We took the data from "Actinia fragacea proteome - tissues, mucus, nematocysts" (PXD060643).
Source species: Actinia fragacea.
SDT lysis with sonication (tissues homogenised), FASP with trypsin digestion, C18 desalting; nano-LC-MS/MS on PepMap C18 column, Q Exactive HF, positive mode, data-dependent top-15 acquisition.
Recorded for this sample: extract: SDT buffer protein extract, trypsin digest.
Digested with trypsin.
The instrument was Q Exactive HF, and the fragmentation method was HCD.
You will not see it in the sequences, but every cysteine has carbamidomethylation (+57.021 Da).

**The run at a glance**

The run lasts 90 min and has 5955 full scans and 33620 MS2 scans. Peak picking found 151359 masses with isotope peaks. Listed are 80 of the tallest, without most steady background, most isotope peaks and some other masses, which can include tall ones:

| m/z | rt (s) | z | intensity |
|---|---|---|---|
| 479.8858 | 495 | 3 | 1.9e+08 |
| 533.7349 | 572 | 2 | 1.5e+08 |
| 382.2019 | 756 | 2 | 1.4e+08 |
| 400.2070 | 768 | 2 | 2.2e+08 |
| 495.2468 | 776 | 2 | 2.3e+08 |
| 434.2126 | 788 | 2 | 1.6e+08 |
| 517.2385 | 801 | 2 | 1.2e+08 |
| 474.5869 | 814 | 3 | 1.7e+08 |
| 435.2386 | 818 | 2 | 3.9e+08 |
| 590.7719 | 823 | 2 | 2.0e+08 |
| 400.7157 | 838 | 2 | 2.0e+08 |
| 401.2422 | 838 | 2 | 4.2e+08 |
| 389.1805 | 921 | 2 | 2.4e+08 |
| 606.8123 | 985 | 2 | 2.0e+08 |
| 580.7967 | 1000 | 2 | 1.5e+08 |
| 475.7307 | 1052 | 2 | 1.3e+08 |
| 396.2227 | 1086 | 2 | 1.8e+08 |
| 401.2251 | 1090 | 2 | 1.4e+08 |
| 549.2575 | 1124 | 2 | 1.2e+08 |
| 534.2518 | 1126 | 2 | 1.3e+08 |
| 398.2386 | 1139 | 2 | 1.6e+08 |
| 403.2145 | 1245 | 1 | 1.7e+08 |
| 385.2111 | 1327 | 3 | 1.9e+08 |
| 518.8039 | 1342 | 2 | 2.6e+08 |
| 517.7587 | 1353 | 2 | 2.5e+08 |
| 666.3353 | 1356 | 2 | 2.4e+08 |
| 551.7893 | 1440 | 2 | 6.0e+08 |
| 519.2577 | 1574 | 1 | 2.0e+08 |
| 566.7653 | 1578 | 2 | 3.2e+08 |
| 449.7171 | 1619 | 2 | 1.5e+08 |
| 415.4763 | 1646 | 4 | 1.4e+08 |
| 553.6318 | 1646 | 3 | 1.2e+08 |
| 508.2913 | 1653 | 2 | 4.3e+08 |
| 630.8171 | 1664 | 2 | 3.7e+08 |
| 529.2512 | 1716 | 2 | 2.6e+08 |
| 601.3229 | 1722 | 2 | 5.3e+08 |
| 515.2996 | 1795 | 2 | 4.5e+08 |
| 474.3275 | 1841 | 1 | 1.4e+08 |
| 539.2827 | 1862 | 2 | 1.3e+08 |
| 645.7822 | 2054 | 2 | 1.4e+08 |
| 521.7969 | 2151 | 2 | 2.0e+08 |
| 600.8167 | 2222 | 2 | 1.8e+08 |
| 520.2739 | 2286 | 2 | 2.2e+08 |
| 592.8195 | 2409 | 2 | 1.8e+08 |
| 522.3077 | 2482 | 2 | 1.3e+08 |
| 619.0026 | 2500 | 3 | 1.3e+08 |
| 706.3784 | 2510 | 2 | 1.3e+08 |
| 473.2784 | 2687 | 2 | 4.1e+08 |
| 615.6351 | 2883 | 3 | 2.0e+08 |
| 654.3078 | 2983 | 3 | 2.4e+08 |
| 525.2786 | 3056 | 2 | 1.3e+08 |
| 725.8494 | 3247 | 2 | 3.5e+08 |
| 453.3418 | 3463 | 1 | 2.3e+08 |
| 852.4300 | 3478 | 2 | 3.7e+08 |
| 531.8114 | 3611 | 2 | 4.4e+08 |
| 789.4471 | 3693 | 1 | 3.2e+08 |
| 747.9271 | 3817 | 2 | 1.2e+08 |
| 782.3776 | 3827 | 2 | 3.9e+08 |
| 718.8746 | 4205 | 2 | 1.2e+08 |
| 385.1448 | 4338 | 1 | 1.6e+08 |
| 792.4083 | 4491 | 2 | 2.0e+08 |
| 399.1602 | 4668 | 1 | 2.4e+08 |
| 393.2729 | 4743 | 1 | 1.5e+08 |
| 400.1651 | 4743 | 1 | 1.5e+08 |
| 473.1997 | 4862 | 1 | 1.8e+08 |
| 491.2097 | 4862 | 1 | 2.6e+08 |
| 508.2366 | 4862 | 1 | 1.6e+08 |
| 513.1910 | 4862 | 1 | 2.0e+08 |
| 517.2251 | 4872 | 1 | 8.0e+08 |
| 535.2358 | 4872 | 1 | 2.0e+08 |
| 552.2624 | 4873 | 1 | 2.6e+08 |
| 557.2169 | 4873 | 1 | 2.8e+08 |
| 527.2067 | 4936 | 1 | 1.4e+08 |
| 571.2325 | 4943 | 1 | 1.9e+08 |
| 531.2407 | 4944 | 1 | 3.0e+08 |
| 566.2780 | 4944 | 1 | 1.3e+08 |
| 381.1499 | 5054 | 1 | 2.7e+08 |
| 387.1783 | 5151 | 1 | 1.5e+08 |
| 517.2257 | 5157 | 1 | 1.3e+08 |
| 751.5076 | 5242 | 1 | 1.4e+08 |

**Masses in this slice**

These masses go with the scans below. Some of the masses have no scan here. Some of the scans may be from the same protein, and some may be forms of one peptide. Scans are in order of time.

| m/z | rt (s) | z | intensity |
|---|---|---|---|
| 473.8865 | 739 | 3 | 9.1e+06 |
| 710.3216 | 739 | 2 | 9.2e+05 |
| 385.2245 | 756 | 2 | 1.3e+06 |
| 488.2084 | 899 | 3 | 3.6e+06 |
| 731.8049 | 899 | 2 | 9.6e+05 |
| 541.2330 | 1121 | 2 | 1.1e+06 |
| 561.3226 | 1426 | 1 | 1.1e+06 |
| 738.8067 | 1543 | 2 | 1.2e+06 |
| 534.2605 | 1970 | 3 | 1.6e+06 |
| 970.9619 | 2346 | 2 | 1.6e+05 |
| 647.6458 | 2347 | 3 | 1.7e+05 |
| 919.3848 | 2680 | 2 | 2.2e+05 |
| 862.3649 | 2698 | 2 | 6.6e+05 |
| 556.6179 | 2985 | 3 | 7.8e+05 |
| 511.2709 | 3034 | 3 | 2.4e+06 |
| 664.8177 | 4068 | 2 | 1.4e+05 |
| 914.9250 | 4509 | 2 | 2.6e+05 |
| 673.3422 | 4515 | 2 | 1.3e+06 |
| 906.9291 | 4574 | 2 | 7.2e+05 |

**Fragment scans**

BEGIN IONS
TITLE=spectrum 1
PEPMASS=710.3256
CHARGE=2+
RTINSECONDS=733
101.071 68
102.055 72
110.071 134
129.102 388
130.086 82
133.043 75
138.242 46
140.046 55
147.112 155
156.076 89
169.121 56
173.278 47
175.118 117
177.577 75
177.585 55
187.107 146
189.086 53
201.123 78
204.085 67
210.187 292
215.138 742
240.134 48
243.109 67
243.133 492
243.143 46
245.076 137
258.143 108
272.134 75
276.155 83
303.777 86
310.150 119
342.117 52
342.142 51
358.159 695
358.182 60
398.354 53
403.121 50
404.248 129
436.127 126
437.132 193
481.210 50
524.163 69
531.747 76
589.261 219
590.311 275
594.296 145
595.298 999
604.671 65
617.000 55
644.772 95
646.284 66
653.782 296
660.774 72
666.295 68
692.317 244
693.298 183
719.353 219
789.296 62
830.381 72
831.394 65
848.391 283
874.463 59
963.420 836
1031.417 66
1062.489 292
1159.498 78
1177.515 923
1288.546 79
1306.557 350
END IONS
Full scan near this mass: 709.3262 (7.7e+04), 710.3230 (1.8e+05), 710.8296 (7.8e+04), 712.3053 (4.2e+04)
Fragment annotation: 147.112 = y_1, 276.155 = y_2, 404.248 = y_3, 590.311 = y_5, 719.353 = y_6, 848.391 = y_7, 963.420 = y_8, 1062.489 = y_9, 531.747 = y_9^2, 1177.515 = y_10, 589.261 = y_10^2, 1306.557 = y_11, 653.782 = y_11^2, 243.133 = b_2, 358.159 = b_3, 129.102 = y_1-18, 130.086 = y_1-17, 258.143 = y_2-18, 830.381 = y_7-18, 1159.498 = y_10-18, 1288.546 = y_11-18, 644.772 = y_11-18^2, 215.138 = a_2, 245.076 = int(ED), 102.055 = immonium E
Shortlist:
- IEDVDEEGEKEK - high
Source protein: Heat shock protein HSP 90-alpha-like (LOC116301725, A0A6P8IJR4, Actinia tenebrosa)

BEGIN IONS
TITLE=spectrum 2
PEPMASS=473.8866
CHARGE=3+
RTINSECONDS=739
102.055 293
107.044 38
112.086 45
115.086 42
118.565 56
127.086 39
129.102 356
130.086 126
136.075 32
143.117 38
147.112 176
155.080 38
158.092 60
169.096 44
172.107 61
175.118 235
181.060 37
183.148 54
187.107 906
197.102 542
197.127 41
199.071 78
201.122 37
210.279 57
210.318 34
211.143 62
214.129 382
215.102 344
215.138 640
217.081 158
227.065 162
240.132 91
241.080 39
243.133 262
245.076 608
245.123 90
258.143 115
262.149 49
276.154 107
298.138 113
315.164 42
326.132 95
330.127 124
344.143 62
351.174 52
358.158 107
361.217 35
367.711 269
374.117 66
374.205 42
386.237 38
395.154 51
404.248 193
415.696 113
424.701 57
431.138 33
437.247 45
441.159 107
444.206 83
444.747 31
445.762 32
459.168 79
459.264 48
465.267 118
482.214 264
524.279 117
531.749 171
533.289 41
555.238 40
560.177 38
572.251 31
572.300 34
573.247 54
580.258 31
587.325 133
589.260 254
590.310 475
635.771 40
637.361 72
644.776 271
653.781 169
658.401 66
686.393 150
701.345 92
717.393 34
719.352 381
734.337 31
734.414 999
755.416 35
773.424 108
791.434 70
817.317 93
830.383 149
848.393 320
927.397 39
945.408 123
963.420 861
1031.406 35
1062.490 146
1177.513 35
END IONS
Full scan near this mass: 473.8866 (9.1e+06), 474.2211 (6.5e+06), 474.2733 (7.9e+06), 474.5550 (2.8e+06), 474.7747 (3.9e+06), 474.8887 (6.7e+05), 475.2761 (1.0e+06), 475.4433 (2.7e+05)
The same neutral mass as scan 1, in a different charge state and at about the same time. Recurring here: that scan's y_6, y_7, y_8, y_9, y_9^2, y_10, y_10^2 and y_11^2.
Fragment annotation: 147.112 = y_1, 276.154 = y_2, 404.248 = y_3, 533.289 = y_4, 590.310 = y_5, 719.352 = y_6, 848.393 = y_7, 424.701 = y_7^2, 963.420 = y_8, 482.214 = y_8^2, 1062.490 = y_9, 531.749 = y_9^2, 1177.513 = y_10, 589.260 = y_10^2, 653.781 = y_11^2, 243.133 = b_2, 358.158 = b_3, 572.251 = b_5, 129.102 = y_1-18, 130.086 = y_1-17, 258.143 = y_2-18, 386.237 = y_3-18, 572.300 = y_5-18, 701.345 = y_6-18, 351.174 = y_6-18^2, 830.383 = y_7-18, 415.696 = y_7-18^2, 945.408 = y_8-18, 580.258 = y_10-18^2, 644.776 = y_11-18^2, 215.138 = a_2, 315.164 = int(GEK), 326.132 = int(EDV-18), 330.127 = int(DVD), 344.143 = int(EDV), 374.117 = int(DEE), 431.138 = int(DEEG), 444.206 = int(EGEK), 459.168 = int(EDVD), 102.055 = immonium E
Shortlist:
- IEDVDEEGEKEK - high
Source protein: Heat shock protein HSP 90-alpha-like (LOC116301725, A0A6P8IJR4, Actinia tenebrosa)

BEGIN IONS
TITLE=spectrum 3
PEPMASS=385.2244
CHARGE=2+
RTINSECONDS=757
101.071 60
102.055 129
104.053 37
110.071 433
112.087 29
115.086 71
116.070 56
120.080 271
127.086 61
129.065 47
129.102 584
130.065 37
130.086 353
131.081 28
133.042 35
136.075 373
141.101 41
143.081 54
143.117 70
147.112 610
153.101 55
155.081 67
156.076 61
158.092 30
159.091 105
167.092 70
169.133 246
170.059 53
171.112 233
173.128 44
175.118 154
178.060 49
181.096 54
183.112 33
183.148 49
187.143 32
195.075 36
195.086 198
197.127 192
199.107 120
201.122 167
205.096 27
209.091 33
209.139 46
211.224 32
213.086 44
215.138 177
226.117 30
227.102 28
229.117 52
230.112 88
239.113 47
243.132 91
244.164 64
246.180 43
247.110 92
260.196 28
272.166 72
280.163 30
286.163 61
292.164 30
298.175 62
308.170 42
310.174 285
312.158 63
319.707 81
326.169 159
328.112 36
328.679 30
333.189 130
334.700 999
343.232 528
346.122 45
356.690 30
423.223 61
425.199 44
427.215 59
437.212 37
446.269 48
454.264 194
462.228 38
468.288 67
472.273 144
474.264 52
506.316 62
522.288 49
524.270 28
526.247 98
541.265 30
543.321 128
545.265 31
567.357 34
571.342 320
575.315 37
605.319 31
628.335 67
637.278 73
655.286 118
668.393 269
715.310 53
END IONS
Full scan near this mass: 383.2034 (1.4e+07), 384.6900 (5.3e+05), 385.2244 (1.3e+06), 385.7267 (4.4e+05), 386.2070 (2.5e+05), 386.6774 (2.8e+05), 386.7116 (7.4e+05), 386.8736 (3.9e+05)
Fragment annotation: 147.112 = y_1, 246.180 = y_2, 343.232 = y_3, 472.273 = y_4, 571.342 = y_5, 668.393 = y_6, 334.700 = y_6^2, 199.107 = b_2, 298.175 = b_3, 427.215 = b_4, 524.270 = b_5, 129.102 = y_1-18, 130.086 = y_1-17, 454.264 = y_4-18, 181.096 = b_2-18, 280.163 = b_3-18, 171.112 = a_2, 326.169 = int(PVE), 423.223 = int(PVEP), 522.288 = int(PVEPV), 102.055 = immonium E
Shortlist:
- TPVEPVK - high
Source protein: Leucine-rich repeat-containing protein 71-like (LOC116287516, A0A6P8H3M0, Actinia tenebrosa)

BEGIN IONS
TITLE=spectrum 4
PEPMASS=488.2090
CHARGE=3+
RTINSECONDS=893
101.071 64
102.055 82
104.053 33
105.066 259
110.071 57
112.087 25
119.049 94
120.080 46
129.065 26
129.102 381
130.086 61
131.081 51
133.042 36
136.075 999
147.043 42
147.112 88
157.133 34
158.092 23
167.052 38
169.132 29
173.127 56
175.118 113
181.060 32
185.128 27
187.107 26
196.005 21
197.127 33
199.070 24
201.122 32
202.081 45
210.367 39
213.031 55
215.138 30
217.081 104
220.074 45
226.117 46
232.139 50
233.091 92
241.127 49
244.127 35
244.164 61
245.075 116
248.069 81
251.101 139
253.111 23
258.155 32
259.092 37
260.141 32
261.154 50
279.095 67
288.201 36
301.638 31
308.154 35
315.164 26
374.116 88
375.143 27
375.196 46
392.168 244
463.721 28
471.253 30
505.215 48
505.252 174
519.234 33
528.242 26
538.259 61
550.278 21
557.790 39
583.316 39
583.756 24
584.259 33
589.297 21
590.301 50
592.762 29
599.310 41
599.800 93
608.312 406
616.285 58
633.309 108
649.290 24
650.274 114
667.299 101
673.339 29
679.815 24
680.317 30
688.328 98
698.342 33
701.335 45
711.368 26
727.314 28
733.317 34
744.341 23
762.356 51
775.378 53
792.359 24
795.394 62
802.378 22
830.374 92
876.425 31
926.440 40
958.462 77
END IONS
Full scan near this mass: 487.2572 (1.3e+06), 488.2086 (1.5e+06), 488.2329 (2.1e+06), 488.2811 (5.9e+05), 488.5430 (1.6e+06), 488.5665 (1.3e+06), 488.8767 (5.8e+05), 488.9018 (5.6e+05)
Fragment annotation: 147.112 = y_1, 261.154 = y_2, 131.081 = y_2^2, 375.196 = y_3, 538.259 = y_4, 667.299 = y_5, 795.394 = y_6, 926.440 = y_7, 463.721 = y_7^2, 528.242 = y_8^2, 592.762 = y_9^2, 650.274 = y_10^2, 279.095 = b_2, 129.102 = y_1-18, 130.086 = y_1-17, 244.127 = y_2-17, 649.290 = y_5-18, 519.234 = y_8-18^2, 583.756 = y_9-18^2, 251.101 = a_2, 374.116 = int(DEE), 102.055 = immonium E, 104.053 = immonium M, 136.075 = immonium Y, 584.259 = y_9-18^2 M+1
Shortlist:
- YDEEMKEYNNK - high
Source protein: High mobility group protein B1-like (LOC116304372, A0A6P8IS26, Actinia tenebrosa)

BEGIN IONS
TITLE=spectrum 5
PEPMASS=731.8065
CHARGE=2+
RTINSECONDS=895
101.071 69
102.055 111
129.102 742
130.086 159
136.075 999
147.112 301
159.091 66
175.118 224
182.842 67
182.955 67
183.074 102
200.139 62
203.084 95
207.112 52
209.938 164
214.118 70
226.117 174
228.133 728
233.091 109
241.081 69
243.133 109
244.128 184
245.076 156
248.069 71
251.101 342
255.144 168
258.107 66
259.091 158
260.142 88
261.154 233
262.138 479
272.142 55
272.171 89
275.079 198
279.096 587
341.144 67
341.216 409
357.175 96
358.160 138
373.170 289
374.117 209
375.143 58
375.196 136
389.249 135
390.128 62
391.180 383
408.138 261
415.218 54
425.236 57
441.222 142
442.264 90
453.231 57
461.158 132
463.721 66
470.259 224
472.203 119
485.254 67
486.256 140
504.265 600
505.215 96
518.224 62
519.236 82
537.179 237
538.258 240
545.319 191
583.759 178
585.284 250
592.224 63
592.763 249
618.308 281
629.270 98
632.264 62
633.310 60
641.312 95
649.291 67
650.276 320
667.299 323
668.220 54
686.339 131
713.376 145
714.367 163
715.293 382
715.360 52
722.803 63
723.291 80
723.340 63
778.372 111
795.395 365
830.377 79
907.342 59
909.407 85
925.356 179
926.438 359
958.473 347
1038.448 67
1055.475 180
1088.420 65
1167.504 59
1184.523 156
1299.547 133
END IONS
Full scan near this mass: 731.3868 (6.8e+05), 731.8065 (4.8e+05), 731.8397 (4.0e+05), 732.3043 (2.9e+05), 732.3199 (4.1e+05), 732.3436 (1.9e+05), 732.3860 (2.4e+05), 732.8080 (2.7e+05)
The same neutral mass as scan 4, at another charge and at about the same time. Recurring here: that scan's y_3, y_4, y_5, y_6, y_7, y_7^2, y_9^2 and y_10^2.
Fragment annotation: 147.112 = y_1, 261.154 = y_2, 375.196 = y_3, 538.258 = y_4, 667.299 = y_5, 795.395 = y_6, 926.438 = y_7, 463.721 = y_7^2, 1055.475 = y_8, 1184.523 = y_9, 592.763 = y_9^2, 1299.547 = y_10, 650.276 = y_10^2, 279.096 = b_2, 408.138 = b_3, 537.179 = b_4, 668.220 = b_5, 925.356 = b_7, 1088.420 = b_8, 129.102 = y_1-18, 130.086 = y_1-17, 244.128 = y_2-17, 649.291 = y_5-18, 778.372 = y_6-17, 909.407 = y_7-17, 1038.448 = y_8-17, 519.236 = y_8-18^2, 583.759 = y_9-18^2, 390.128 = b_3-18, 907.342 = b_7-18, 251.101 = a_2, 722.803 = prec-18^2, 723.291 = prec-17^2, 374.117 = int(DEE), 518.224 = int(EEMK), 102.055 = immonium E, 136.075 = immonium Y
Shortlist:
- YDEEMKEYNNK - high
Source protein: High mobility group protein B1-like (LOC116304372, A0A6P8IS26, Actinia tenebrosa)

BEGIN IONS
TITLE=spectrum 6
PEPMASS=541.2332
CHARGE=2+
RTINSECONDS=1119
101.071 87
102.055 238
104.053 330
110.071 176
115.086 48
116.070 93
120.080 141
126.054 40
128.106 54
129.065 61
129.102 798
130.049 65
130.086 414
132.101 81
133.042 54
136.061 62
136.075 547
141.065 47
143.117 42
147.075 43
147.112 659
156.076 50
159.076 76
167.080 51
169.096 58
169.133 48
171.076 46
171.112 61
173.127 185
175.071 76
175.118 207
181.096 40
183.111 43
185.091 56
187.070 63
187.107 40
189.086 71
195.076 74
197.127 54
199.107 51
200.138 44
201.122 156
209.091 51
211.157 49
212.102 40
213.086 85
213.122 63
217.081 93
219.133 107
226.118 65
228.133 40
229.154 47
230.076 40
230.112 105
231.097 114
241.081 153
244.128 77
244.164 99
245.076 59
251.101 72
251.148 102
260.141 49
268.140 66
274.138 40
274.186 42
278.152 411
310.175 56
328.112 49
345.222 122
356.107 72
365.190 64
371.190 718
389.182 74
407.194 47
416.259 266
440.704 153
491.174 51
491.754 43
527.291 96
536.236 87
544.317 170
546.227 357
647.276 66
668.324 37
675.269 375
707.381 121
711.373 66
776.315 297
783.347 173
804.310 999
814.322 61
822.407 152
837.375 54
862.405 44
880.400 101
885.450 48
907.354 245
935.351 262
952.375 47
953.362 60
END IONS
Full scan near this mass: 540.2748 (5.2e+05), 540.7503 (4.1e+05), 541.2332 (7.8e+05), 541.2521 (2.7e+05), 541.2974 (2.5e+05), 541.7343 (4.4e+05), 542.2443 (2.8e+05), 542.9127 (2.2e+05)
Fragment annotation: 147.112 = y_1, 278.152 = y_2, 407.194 = y_3, 536.236 = y_4, 814.322 = y_6, 268.140 = b_2, 546.227 = b_4, 675.269 = b_5, 804.310 = b_6, 935.351 = b_7, 129.102 = y_1-18, 130.086 = y_1-17, 260.141 = y_2-18, 389.182 = y_3-18, 647.276 = a_5, 776.315 = a_6, 907.354 = a_7, 101.071 = immonium Q, 102.055 = immonium E, 104.053 = immonium M, 136.075 = immonium Y
Shortlist:
- (-17.03)-QRYDEEMK - medium
Source protein: High mobility group protein B1-like (LOC116304372, A0A6P8IS26, Actinia tenebrosa), if the peptide is right

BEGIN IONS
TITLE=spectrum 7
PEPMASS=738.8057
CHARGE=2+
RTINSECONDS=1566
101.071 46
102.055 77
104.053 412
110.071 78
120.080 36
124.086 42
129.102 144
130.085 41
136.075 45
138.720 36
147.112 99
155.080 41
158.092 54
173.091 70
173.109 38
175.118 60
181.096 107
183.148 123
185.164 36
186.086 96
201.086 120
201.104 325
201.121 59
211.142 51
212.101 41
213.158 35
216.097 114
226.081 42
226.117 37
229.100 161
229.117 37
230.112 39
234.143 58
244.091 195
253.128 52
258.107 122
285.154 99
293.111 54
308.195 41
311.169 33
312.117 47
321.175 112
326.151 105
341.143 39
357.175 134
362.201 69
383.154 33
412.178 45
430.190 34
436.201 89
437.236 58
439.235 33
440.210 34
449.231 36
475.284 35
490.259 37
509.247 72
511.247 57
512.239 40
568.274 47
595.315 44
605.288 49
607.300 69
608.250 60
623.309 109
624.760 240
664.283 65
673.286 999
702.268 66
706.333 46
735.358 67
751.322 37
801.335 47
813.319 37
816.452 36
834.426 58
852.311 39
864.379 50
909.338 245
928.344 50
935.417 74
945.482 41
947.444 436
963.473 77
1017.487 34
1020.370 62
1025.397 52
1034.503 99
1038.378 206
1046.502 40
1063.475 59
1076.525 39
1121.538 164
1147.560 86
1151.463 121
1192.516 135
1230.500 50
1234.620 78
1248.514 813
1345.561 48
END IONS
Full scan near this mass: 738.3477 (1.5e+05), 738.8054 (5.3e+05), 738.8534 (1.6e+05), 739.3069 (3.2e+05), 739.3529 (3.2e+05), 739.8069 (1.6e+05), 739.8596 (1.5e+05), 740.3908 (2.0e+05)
Fragment annotation: 147.112 = y_1, 234.143 = y_2, 321.175 = y_3, 436.201 = y_4, 608.250 = y_6, 852.311 = y_8, 909.338 = y_9, 1038.378 = y_10, 1151.463 = y_11, 1248.514 = y_12, 624.760 = y_12^2, 1345.561 = y_13, 673.286 = y_13^2, 229.100 = b_2, 326.151 = b_3, 439.235 = b_4, 568.274 = b_5, 129.102 = y_1-18, 130.085 = y_1-17, 1020.370 = y_10-18, 1230.500 = y_12-18, 664.283 = y_13-18^2, 201.104 = a_2, 183.148 = int(PL-28), 211.142 = int(PL), 308.195 = int(PPL), 437.236 = int(PPLE), 102.055 = immonium E, 104.053 = immonium M
Shortlist:
- MPPLEGDEGDDSSK - high
Source protein: Heat shock protein HSP 90-alpha-like (LOC116301725, A0A6P8IJR4, Actinia tenebrosa)

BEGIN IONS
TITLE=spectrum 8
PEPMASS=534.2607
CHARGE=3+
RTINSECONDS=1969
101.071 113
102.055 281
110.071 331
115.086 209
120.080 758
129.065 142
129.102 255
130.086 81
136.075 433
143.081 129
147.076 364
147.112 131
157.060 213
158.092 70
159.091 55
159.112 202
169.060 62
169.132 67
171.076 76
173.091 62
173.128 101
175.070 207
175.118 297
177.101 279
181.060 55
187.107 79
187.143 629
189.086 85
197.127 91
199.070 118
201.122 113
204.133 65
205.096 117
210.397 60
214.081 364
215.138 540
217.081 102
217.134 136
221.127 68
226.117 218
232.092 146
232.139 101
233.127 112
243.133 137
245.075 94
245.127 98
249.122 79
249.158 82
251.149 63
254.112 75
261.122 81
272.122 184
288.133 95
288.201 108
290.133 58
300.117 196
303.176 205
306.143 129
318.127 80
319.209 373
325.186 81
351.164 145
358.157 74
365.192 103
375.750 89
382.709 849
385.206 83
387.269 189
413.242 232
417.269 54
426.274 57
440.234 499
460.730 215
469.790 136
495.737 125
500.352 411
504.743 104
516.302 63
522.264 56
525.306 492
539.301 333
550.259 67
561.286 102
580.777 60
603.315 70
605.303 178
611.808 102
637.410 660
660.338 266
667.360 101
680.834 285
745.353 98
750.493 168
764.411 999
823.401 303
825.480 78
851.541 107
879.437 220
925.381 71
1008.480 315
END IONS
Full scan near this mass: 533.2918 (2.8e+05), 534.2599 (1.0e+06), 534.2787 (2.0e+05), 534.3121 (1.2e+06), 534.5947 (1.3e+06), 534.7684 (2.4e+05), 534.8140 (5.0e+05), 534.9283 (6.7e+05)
Fragment annotation: 175.118 = y_1, 232.139 = y_2, 303.176 = y_3, 440.234 = y_4, 539.301 = y_5, 667.360 = y_6, 764.411 = y_7, 382.709 = y_7^2, 879.437 = y_8, 1008.480 = y_9, 504.743 = y_9^2, 561.286 = y_10^2, 611.808 = y_11^2, 175.070 = b_2, 232.092 = b_3, 158.092 = y_1-17, 495.737 = y_9-18^2, 157.060 = b_2-18, 214.081 = b_3-18, 147.076 = a_2, 288.133 = int(GFT-18), 306.143 = int(GFT), 325.186 = int(PQV), 358.157 = int(LED), 365.192 = int(QVH), 101.071 = immonium Q, 102.055 = immonium E, 110.071 = immonium H, 120.080 = immonium F
Shortlist:
- SSGFTLEDPQVHAGR - high
Source protein: Heat shock protein HSP 90-alpha-like (LOC116301725, A0A6P8IJR4, Actinia tenebrosa)

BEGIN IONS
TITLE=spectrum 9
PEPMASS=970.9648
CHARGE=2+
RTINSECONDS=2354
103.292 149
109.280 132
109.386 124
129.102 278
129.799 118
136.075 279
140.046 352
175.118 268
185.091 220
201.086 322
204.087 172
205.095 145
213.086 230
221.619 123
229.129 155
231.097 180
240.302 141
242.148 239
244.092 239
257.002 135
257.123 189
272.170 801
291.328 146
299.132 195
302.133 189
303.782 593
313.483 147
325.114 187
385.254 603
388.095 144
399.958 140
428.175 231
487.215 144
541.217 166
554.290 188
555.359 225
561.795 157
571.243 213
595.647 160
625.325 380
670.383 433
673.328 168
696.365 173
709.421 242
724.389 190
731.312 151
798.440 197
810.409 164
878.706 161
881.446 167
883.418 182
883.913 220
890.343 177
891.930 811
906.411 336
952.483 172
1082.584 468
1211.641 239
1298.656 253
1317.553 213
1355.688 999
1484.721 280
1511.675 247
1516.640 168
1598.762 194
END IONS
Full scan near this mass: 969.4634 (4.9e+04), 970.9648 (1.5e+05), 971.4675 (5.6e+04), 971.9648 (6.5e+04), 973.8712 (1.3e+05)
Fragment annotation: 175.118 = y_1, 272.170 = y_2, 385.254 = y_3, 555.359 = y_5, 670.383 = y_6, 798.440 = y_7, 1082.584 = y_10, 1211.641 = y_11, 1298.656 = y_12, 1355.688 = y_13, 1484.721 = y_14, 1598.762 = y_15, 891.930 = y_17^2, 883.418 = y_17-17^2, 299.132 = int(PSN), 428.175 = int(PSNE), 883.913 = y_17-17^2 M+1
Shortlist:
- GTPSNEGSEGNLQDAVIPR - high
Source protein: KH domain-containing, RNA-binding, signal transduction-associated protein 2-like isoform X1 (LOC116292631, A0A6P8HJ11, Actinia tenebrosa)

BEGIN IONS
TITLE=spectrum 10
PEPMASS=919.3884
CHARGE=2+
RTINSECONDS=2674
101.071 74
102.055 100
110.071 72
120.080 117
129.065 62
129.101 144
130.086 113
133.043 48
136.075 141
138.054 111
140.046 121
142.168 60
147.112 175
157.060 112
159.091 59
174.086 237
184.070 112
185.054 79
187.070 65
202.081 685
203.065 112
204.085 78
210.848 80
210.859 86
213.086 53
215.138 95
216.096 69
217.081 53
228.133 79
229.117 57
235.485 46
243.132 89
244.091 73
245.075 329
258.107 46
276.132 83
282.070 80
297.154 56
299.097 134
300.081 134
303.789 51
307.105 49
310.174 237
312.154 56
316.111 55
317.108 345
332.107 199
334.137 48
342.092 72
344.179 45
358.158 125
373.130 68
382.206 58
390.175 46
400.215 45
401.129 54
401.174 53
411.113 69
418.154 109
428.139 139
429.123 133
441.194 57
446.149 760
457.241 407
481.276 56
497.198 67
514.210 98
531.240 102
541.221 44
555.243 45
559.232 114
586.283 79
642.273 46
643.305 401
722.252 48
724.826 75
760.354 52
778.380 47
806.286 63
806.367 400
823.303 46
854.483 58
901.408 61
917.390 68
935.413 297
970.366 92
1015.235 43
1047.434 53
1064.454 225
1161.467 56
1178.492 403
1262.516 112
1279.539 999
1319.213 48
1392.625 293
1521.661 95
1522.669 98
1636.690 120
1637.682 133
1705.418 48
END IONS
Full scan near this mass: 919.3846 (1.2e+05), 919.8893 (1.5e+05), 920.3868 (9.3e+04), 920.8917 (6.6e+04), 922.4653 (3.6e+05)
Fragment annotation: 147.112 = y_1, 310.174 = y_2, 457.241 = y_3, 586.283 = y_4, 643.305 = y_5, 806.367 = y_6, 935.413 = y_7, 1064.454 = y_8, 1178.492 = y_9, 1279.539 = y_10, 1392.625 = y_11, 1521.661 = y_12, 1636.690 = y_13, 202.081 = b_2, 317.108 = b_3, 446.149 = b_4, 559.232 = b_5, 129.101 = y_1-18, 130.086 = y_1-17, 917.390 = y_7-18, 1161.467 = y_9-17, 1262.516 = y_10-17, 184.070 = b_2-18, 185.054 = b_2-17, 299.097 = b_3-18, 300.081 = b_3-17, 428.139 = b_4-18, 429.123 = b_4-17, 541.221 = b_5-18, 642.273 = b_6-18, 174.086 = a_2, 418.154 = a_4, 531.240 = a_5, 187.070 = int(GE), 203.065 = int(SD), 215.138 = int(IT), 216.096 = int(TN), 217.081 = int(DE-28), 243.132 = int(EI), 244.091 = int(NE), 245.075 = int(DE), 332.107 = int(SDE), 334.137 = int(GEF), 344.179 = int(EIT), 358.158 = int(DEI), 373.130 = int(NEE), 497.198 = int(YGEF), 102.055 = immonium E, 120.080 = immonium F, 136.075 = immonium Y, 1522.669 = y_12 M+1, 1637.682 = y_13 M+1
Shortlist:
- NSDEITNEEYGEFYK - high
Source protein: Heat shock protein HSP 90-alpha-like (LOC116301725, A0A6P8IJR4, Actinia tenebrosa)

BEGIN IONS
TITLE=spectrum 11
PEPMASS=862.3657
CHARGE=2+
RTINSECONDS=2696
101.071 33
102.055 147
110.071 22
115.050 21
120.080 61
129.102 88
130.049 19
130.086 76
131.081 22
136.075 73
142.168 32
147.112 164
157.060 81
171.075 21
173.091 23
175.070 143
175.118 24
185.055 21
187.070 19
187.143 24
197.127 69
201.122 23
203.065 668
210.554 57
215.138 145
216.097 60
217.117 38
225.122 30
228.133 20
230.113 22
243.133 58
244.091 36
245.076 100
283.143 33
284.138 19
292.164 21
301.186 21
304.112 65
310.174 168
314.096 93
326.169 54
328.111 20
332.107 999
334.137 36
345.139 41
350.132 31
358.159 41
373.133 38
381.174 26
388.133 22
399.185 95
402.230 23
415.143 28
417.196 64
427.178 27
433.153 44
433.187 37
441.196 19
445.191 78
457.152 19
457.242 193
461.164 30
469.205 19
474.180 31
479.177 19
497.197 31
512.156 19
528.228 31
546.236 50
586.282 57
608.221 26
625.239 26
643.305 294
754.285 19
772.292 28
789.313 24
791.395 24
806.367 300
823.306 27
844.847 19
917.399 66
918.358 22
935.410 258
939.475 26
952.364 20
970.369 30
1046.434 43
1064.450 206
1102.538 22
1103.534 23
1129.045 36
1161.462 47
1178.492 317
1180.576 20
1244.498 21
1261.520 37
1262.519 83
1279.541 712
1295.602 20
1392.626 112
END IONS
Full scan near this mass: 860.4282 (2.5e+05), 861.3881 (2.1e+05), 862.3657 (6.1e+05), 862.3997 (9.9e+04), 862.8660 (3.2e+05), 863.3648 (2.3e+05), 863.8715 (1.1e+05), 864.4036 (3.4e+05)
Relative to scan 10, the neutral mass is about 114.05 Da lighter. The peaks in common include that scan's y_4, y_5, y_6, y_7, y_8, y_9, y_10 and y_11. Shifted by that mass: that scan's b_3 to 203.065 (b_2 here), b_4 to 332.107 (b_3 here), b_5 to 445.191 (b_4 here).
Fragment annotation: 147.112 = y_1, 310.174 = y_2, 457.242 = y_3, 586.282 = y_4, 643.305 = y_5, 806.367 = y_6, 935.410 = y_7, 1064.450 = y_8, 1178.492 = y_9, 1279.541 = y_10, 1392.626 = y_11, 203.065 = b_2, 332.107 = b_3, 445.191 = b_4, 546.236 = b_5, 918.358 = b_8, 129.102 = y_1-18, 130.086 = y_1-17, 292.164 = y_2-18, 917.399 = y_7-18, 1046.434 = y_8-18, 1161.462 = y_9-17, 1261.520 = y_10-18, 1262.519 = y_10-17, 185.055 = b_2-18, 314.096 = b_3-18, 427.178 = b_4-18, 528.228 = b_5-18, 772.292 = b_7-17, 175.070 = a_2, 304.112 = a_3, 417.196 = a_4, 187.070 = int(GE), 187.143 = int(IT-28), 197.127 = int(IT-18), 215.138 = int(IT), 216.097 = int(TN), 225.122 = int(EI-18), 243.133 = int(EI), 244.091 = int(NE), 245.076 = int(DE), 334.137 = int(GEF), 345.139 = int(TNE), 350.132 = int(EYG), 358.159 = int(DEI), 373.133 = int(NEE), 474.180 = int(TNEE), 479.177 = int(EEYG), 497.197 = int(YGEF), 102.055 = immonium E, 120.080 = immonium F, 136.075 = immonium Y
Shortlist:
- SDEITNEEYGEFYK - high
Source protein: Heat shock protein HSP 90-alpha-like (LOC116301725, A0A6P8IJR4, Actinia tenebrosa)

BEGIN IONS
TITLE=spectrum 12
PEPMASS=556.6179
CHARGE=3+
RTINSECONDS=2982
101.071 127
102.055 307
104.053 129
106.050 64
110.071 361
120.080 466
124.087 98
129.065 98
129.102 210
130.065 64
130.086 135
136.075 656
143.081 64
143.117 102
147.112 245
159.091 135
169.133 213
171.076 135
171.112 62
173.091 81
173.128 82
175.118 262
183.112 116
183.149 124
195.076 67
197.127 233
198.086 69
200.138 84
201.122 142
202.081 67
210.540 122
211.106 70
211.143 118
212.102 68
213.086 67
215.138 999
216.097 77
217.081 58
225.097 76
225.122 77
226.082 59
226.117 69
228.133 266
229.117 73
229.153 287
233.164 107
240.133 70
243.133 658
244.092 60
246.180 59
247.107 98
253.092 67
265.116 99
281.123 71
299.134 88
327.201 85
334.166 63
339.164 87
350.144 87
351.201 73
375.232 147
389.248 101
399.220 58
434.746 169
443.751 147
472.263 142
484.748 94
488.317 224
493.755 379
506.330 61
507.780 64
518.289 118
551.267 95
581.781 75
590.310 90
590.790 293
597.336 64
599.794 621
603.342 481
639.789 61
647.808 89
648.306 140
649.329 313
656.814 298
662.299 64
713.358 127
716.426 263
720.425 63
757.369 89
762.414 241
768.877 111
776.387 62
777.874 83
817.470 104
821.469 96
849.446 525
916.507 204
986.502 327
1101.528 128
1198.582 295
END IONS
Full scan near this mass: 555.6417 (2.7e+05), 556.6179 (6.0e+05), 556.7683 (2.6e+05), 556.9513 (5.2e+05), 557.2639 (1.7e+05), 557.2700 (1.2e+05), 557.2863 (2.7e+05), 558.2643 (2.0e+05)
Fragment annotation: 175.118 = y_1, 389.248 = y_3, 518.289 = y_4, 649.329 = y_5, 762.414 = y_6, 849.446 = y_7, 986.502 = y_8, 493.755 = y_8^2, 1101.528 = y_9, 551.267 = y_9^2, 1198.582 = y_10, 599.794 = y_10^2, 656.814 = y_11^2, 713.358 = y_12^2, 777.874 = y_13^2, 243.133 = b_2, 484.748 = y_8-18^2, 590.790 = y_10-18^2, 647.808 = y_11-18^2, 648.306 = y_11-17^2, 768.877 = y_13-18^2, 225.122 = b_2-18, 215.138 = a_2, 173.128 = int(SI-28), 183.112 = int(SI-18), 200.138 = int(IN-28), 201.122 = int(SI), 212.102 = int(NP), 213.086 = int(PD), 225.097 = int(HS), 228.133 = int(IN), 253.092 = int(DH), 350.144 = int(PDH), 102.055 = immonium E, 104.053 = immonium M, 110.071 = immonium H
Shortlist:
- LEINPDHSIMETLR - high
Source protein: Heat shock protein HSP 90-alpha-like (LOC116301725, A0A6P8IJR4, Actinia tenebrosa)

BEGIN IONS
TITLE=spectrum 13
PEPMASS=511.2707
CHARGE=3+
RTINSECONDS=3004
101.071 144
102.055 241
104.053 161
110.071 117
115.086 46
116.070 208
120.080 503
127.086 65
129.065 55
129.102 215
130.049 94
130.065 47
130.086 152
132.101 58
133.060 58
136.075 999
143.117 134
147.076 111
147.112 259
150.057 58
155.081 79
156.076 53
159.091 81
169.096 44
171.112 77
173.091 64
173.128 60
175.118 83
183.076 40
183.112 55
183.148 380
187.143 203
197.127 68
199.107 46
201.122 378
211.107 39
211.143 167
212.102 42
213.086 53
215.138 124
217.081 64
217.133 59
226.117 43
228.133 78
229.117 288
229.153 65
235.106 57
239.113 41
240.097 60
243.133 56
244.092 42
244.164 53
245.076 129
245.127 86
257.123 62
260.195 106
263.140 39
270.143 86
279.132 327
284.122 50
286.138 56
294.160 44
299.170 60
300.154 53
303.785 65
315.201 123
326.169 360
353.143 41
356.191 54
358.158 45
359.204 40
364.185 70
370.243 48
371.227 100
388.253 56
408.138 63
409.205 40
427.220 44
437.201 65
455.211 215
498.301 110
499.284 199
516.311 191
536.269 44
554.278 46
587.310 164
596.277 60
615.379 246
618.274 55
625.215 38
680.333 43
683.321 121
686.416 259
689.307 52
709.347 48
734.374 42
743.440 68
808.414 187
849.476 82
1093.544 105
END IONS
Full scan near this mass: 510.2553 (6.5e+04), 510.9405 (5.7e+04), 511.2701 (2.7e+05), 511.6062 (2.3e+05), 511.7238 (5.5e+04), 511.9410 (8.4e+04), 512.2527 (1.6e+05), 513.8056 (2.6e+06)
Fragment annotation: 147.112 = y_1, 260.195 = y_2, 388.253 = y_3, 516.311 = y_4, 615.379 = y_5, 686.416 = y_6, 849.476 = y_7, 1093.544 = y_9, 229.117 = b_2, 326.169 = b_3, 554.278 = b_5, 683.321 = b_6, 129.102 = y_1-18, 130.086 = y_1-17, 370.243 = y_3-18, 371.227 = y_3-17, 498.301 = y_4-18, 499.284 = y_4-17, 211.107 = b_2-18, 536.269 = b_5-18, 201.122 = a_2, 299.170 = int(AVQ), 356.191 = int(VQQ), 358.158 = int(IDE), 408.138 = int(DEY), 455.211 = int(EPID), 618.274 = int(PIDEY), 689.307 = int(PIDEYA), 101.071 = immonium Q, 102.055 = immonium E, 136.075 = immonium Y
Shortlist:
- VEPIDEYAVQQLK - high
Source protein: Heat shock protein HSP 90-alpha-like (LOC116301725, A0A6P8IJR4, Actinia tenebrosa)

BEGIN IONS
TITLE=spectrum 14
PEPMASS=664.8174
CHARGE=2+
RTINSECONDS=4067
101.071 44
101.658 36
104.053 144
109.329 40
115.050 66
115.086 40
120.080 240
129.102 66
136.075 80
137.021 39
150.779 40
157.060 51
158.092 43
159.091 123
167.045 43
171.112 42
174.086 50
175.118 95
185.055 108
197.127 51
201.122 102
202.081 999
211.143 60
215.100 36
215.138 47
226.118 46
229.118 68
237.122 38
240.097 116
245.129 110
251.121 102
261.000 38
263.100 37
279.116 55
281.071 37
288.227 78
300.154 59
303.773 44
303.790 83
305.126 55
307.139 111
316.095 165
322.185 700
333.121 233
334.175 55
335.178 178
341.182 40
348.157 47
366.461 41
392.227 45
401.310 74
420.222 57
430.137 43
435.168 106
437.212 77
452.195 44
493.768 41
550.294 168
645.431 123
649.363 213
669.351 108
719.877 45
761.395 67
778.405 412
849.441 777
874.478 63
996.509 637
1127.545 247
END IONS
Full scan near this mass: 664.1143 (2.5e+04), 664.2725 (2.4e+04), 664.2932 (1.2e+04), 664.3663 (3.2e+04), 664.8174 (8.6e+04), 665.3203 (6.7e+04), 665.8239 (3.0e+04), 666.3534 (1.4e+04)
Fragment annotation: 175.118 = y_1, 322.185 = y_2, 437.212 = y_3, 550.294 = y_4, 649.363 = y_5, 778.405 = y_6, 849.441 = y_7, 996.509 = y_8, 1127.545 = y_9, 202.081 = b_2, 333.121 = b_3, 158.092 = y_1-17, 185.055 = b_2-17, 316.095 = b_3-17, 174.086 = a_2, 305.126 = a_3, 201.122 = int(EV-28), 229.118 = int(EV), 251.121 = int(MF-28), 263.100 = int(DF), 279.116 = int(MF), 300.154 = int(AEV), 104.053 = immonium M, 120.080 = immonium F
Shortlist:
- SNMFAEVIDFR - high
Source protein: Glutathione hydrolase 1 proenzyme-like (LOC116305715, A0A6P8J145, Actinia tenebrosa)

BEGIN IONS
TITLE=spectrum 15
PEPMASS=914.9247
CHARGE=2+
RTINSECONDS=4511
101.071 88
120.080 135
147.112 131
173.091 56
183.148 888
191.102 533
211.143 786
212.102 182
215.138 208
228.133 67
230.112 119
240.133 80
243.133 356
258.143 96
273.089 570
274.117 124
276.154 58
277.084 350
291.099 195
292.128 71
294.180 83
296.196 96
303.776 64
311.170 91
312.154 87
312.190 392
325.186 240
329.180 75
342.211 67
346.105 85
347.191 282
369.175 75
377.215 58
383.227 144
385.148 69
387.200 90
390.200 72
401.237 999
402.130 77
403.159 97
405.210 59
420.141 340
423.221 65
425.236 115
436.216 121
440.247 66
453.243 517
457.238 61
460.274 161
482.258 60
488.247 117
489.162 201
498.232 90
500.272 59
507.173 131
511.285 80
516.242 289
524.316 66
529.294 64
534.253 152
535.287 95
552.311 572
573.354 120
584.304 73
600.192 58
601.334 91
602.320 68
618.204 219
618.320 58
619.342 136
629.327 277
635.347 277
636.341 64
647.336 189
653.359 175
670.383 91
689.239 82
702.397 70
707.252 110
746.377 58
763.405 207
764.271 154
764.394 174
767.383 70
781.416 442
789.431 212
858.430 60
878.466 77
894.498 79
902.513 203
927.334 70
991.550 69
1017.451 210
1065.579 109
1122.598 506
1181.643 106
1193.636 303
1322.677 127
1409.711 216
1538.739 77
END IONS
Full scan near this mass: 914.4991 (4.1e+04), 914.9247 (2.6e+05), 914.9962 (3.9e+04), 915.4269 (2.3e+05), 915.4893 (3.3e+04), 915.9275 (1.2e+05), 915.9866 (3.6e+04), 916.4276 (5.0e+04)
Fragment annotation: 147.112 = y_1, 276.154 = y_2, 347.191 = y_3, 460.274 = y_4, 573.354 = y_5, 702.397 = y_6, 789.431 = y_7, 902.513 = y_8, 1065.579 = y_9, 1122.598 = y_10, 1193.636 = y_11, 1322.677 = y_12, 1409.711 = y_13, 1538.739 = y_14, 291.099 = b_2, 420.141 = b_3, 507.173 = b_4, 707.252 = b_6, 764.271 = b_7, 927.334 = b_8, 258.143 = y_2-18, 329.180 = y_3-18, 273.089 = b_2-18, 402.130 = b_3-18, 489.162 = b_4-18, 618.204 = b_5-18, 689.239 = b_6-18, 292.128 = int(AGY), 405.210 = int(AGYL)
Shortlist:
- (+42.01)-TM(+15.99)ESEAGYLSELLAEK - high
Source protein: KH domain-containing, RNA-binding, signal transduction-associated protein 2-like isoform X1 (LOC116292631, A0A6P8HJ11, Actinia tenebrosa)

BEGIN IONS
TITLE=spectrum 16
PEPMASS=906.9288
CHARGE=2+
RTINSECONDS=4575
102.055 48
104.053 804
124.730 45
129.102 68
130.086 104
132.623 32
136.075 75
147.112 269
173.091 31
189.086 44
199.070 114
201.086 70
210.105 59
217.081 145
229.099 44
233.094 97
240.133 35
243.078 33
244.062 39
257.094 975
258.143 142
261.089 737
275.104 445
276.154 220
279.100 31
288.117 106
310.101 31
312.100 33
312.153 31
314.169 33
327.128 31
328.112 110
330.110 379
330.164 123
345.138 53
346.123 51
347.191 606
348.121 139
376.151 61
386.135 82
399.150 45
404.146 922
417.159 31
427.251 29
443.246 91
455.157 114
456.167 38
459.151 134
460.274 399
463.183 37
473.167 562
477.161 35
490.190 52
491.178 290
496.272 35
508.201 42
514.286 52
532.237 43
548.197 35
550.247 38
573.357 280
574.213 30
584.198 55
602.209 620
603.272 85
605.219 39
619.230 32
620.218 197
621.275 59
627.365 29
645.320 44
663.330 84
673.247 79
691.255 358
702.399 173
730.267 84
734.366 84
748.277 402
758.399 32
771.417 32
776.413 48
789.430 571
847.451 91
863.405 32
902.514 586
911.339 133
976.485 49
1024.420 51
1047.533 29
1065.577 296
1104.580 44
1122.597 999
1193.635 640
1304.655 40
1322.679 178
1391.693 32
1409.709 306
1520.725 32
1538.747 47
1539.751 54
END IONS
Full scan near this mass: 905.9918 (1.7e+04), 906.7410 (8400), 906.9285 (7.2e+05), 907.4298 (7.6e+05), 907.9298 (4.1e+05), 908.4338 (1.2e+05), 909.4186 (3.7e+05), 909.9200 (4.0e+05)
Relative to scan 15, the neutral mass is about 15.99 Da lighter. Shared peaks include scan 15's y_7, y_8, y_9, y_10, y_11, y_12, y_13 and y_14. Moved by the same mass: that scan's b_2 to 275.104, b_3 to 404.146, b_4 to 491.178, b_6 to 691.255, b_7 to 748.277.
Fragment annotation: 147.112 = y_1, 276.154 = y_2, 347.191 = y_3, 460.274 = y_4, 573.357 = y_5, 702.399 = y_6, 789.430 = y_7, 902.514 = y_8, 1065.577 = y_9, 1122.597 = y_10, 1193.635 = y_11, 1322.679 = y_12, 1409.709 = y_13, 1538.747 = y_14, 275.104 = b_2, 404.146 = b_3, 491.178 = b_4, 620.218 = b_5, 691.255 = b_6, 748.277 = b_7, 911.339 = b_8, 1024.420 = b_9, 129.102 = y_1-18, 130.086 = y_1-17, 258.143 = y_2-18, 330.164 = y_3-17, 443.246 = y_4-17, 771.417 = y_7-18, 1104.580 = y_10-18, 1304.655 = y_12-18, 1391.693 = y_13-18, 257.094 = b_2-18, 386.135 = b_3-18, 473.167 = b_4-18, 602.209 = b_5-18, 673.247 = b_6-18, 730.267 = b_7-18, 376.151 = a_3, 463.183 = a_4, 173.091 = int(EA-28), 189.086 = int(ES-28), 199.070 = int(ES-18), 201.086 = int(EA), 217.081 = int(ES), 233.094 = int(ME-28), 243.078 = int(ME-18), 261.089 = int(ME), 288.117 = int(SEA), 314.169 = int(LAE), 328.112 = int(ESE-18), 330.110 = int(MES-18), 345.138 = int(SEAG), 346.123 = int(ESE), 348.121 = int(MES), 417.159 = int(ESEA), 427.251 = int(ELLA), 477.161 = int(MESE), 102.055 = immonium E, 104.053 = immonium M, 136.075 = immonium Y, 1539.751 = y_14 M+1
Shortlist:
- (+42.01)-TMESEAGYLSELLAEK - high
Source protein: KH domain-containing, RNA-binding, signal transduction-associated protein 2-like isoform X1 (LOC116292631, A0A6P8HJ11, Actinia tenebrosa)

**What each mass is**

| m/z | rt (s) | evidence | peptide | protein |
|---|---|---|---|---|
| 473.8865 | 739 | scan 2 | IEDVDEEGEKEK | Heat shock protein HSP 90-alpha-like (A0A6P8IJR4) |
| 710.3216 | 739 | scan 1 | IEDVDEEGEKEK | Heat shock protein HSP 90-alpha-like (A0A6P8IJR4) |
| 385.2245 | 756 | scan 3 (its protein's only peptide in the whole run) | TPVEPVK | Leucine-rich repeat-containing protein 71-like (A0A6P8H3M0) (rests on one peptide) |
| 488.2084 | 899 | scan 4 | YDEEMKEYNNK | High mobility group protein B1-like (A0A6P8IS26) |
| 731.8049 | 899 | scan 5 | YDEEMKEYNNK | High mobility group protein B1-like (A0A6P8IS26) |
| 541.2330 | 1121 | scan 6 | (-17.03)-QRYDEEMK (uncertain) | High mobility group protein B1-like (A0A6P8IS26), if the peptide is right |
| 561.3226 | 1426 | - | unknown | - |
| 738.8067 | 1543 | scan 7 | MPPLEGDEGDDSSK | Heat shock protein HSP 90-alpha-like (A0A6P8IJR4) |
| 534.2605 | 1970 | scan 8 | SSGFTLEDPQVHAGR | Heat shock protein HSP 90-alpha-like (A0A6P8IJR4) |
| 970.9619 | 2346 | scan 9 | GTPSNEGSEGNLQDAVIPR | KH domain-containing, RNA-binding, signal transduction-associated protein 2-like isoform X1 (A0A6P8HJ11) |
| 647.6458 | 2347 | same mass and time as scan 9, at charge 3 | GTPSNEGSEGNLQDAVIPR | KH domain-containing, RNA-binding, signal transduction-associated protein 2-like isoform X1 (A0A6P8HJ11) |
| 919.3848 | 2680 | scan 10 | NSDEITNEEYGEFYK | Heat shock protein HSP 90-alpha-like (A0A6P8IJR4) |
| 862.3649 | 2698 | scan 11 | SDEITNEEYGEFYK | Heat shock protein HSP 90-alpha-like (A0A6P8IJR4) |
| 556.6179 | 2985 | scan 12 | LEINPDHSIMETLR | Heat shock protein HSP 90-alpha-like (A0A6P8IJR4) |
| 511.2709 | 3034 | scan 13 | VEPIDEYAVQQLK | Heat shock protein HSP 90-alpha-like (A0A6P8IJR4) |
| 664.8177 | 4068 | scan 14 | SNMFAEVIDFR | Glutathione hydrolase 1 proenzyme-like (A0A6P8J145) |
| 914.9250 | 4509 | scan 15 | (+42.01)-TM(+15.99)ESEAGYLSELLAEK | KH domain-containing, RNA-binding, signal transduction-associated protein 2-like isoform X1 (A0A6P8HJ11) |
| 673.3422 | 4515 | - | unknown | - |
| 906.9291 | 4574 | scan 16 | (+42.01)-TMESEAGYLSELLAEK | KH domain-containing, RNA-binding, signal transduction-associated protein 2-like isoform X1 (A0A6P8HJ11) |

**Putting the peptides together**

- Scans 1, 2, 7, 8, 10, 11, 12 and 13: 7 peptides of Heat shock protein HSP 90-alpha-like (LOC116301725, A0A6P8IJR4, Actinia tenebrosa). These scans cover residues 256-267, 294-308, 516-528, 628-641, 667-681 and 710-723 of its 728 residues.
- Scans 9, 15 and 16: 2 peptides of KH domain-containing, RNA-binding, signal transduction-associated protein 2-like isoform X1 (LOC116292631, A0A6P8HJ11, Actinia tenebrosa). These scans cover residues 2-17 and 59-77 of its 420 residues.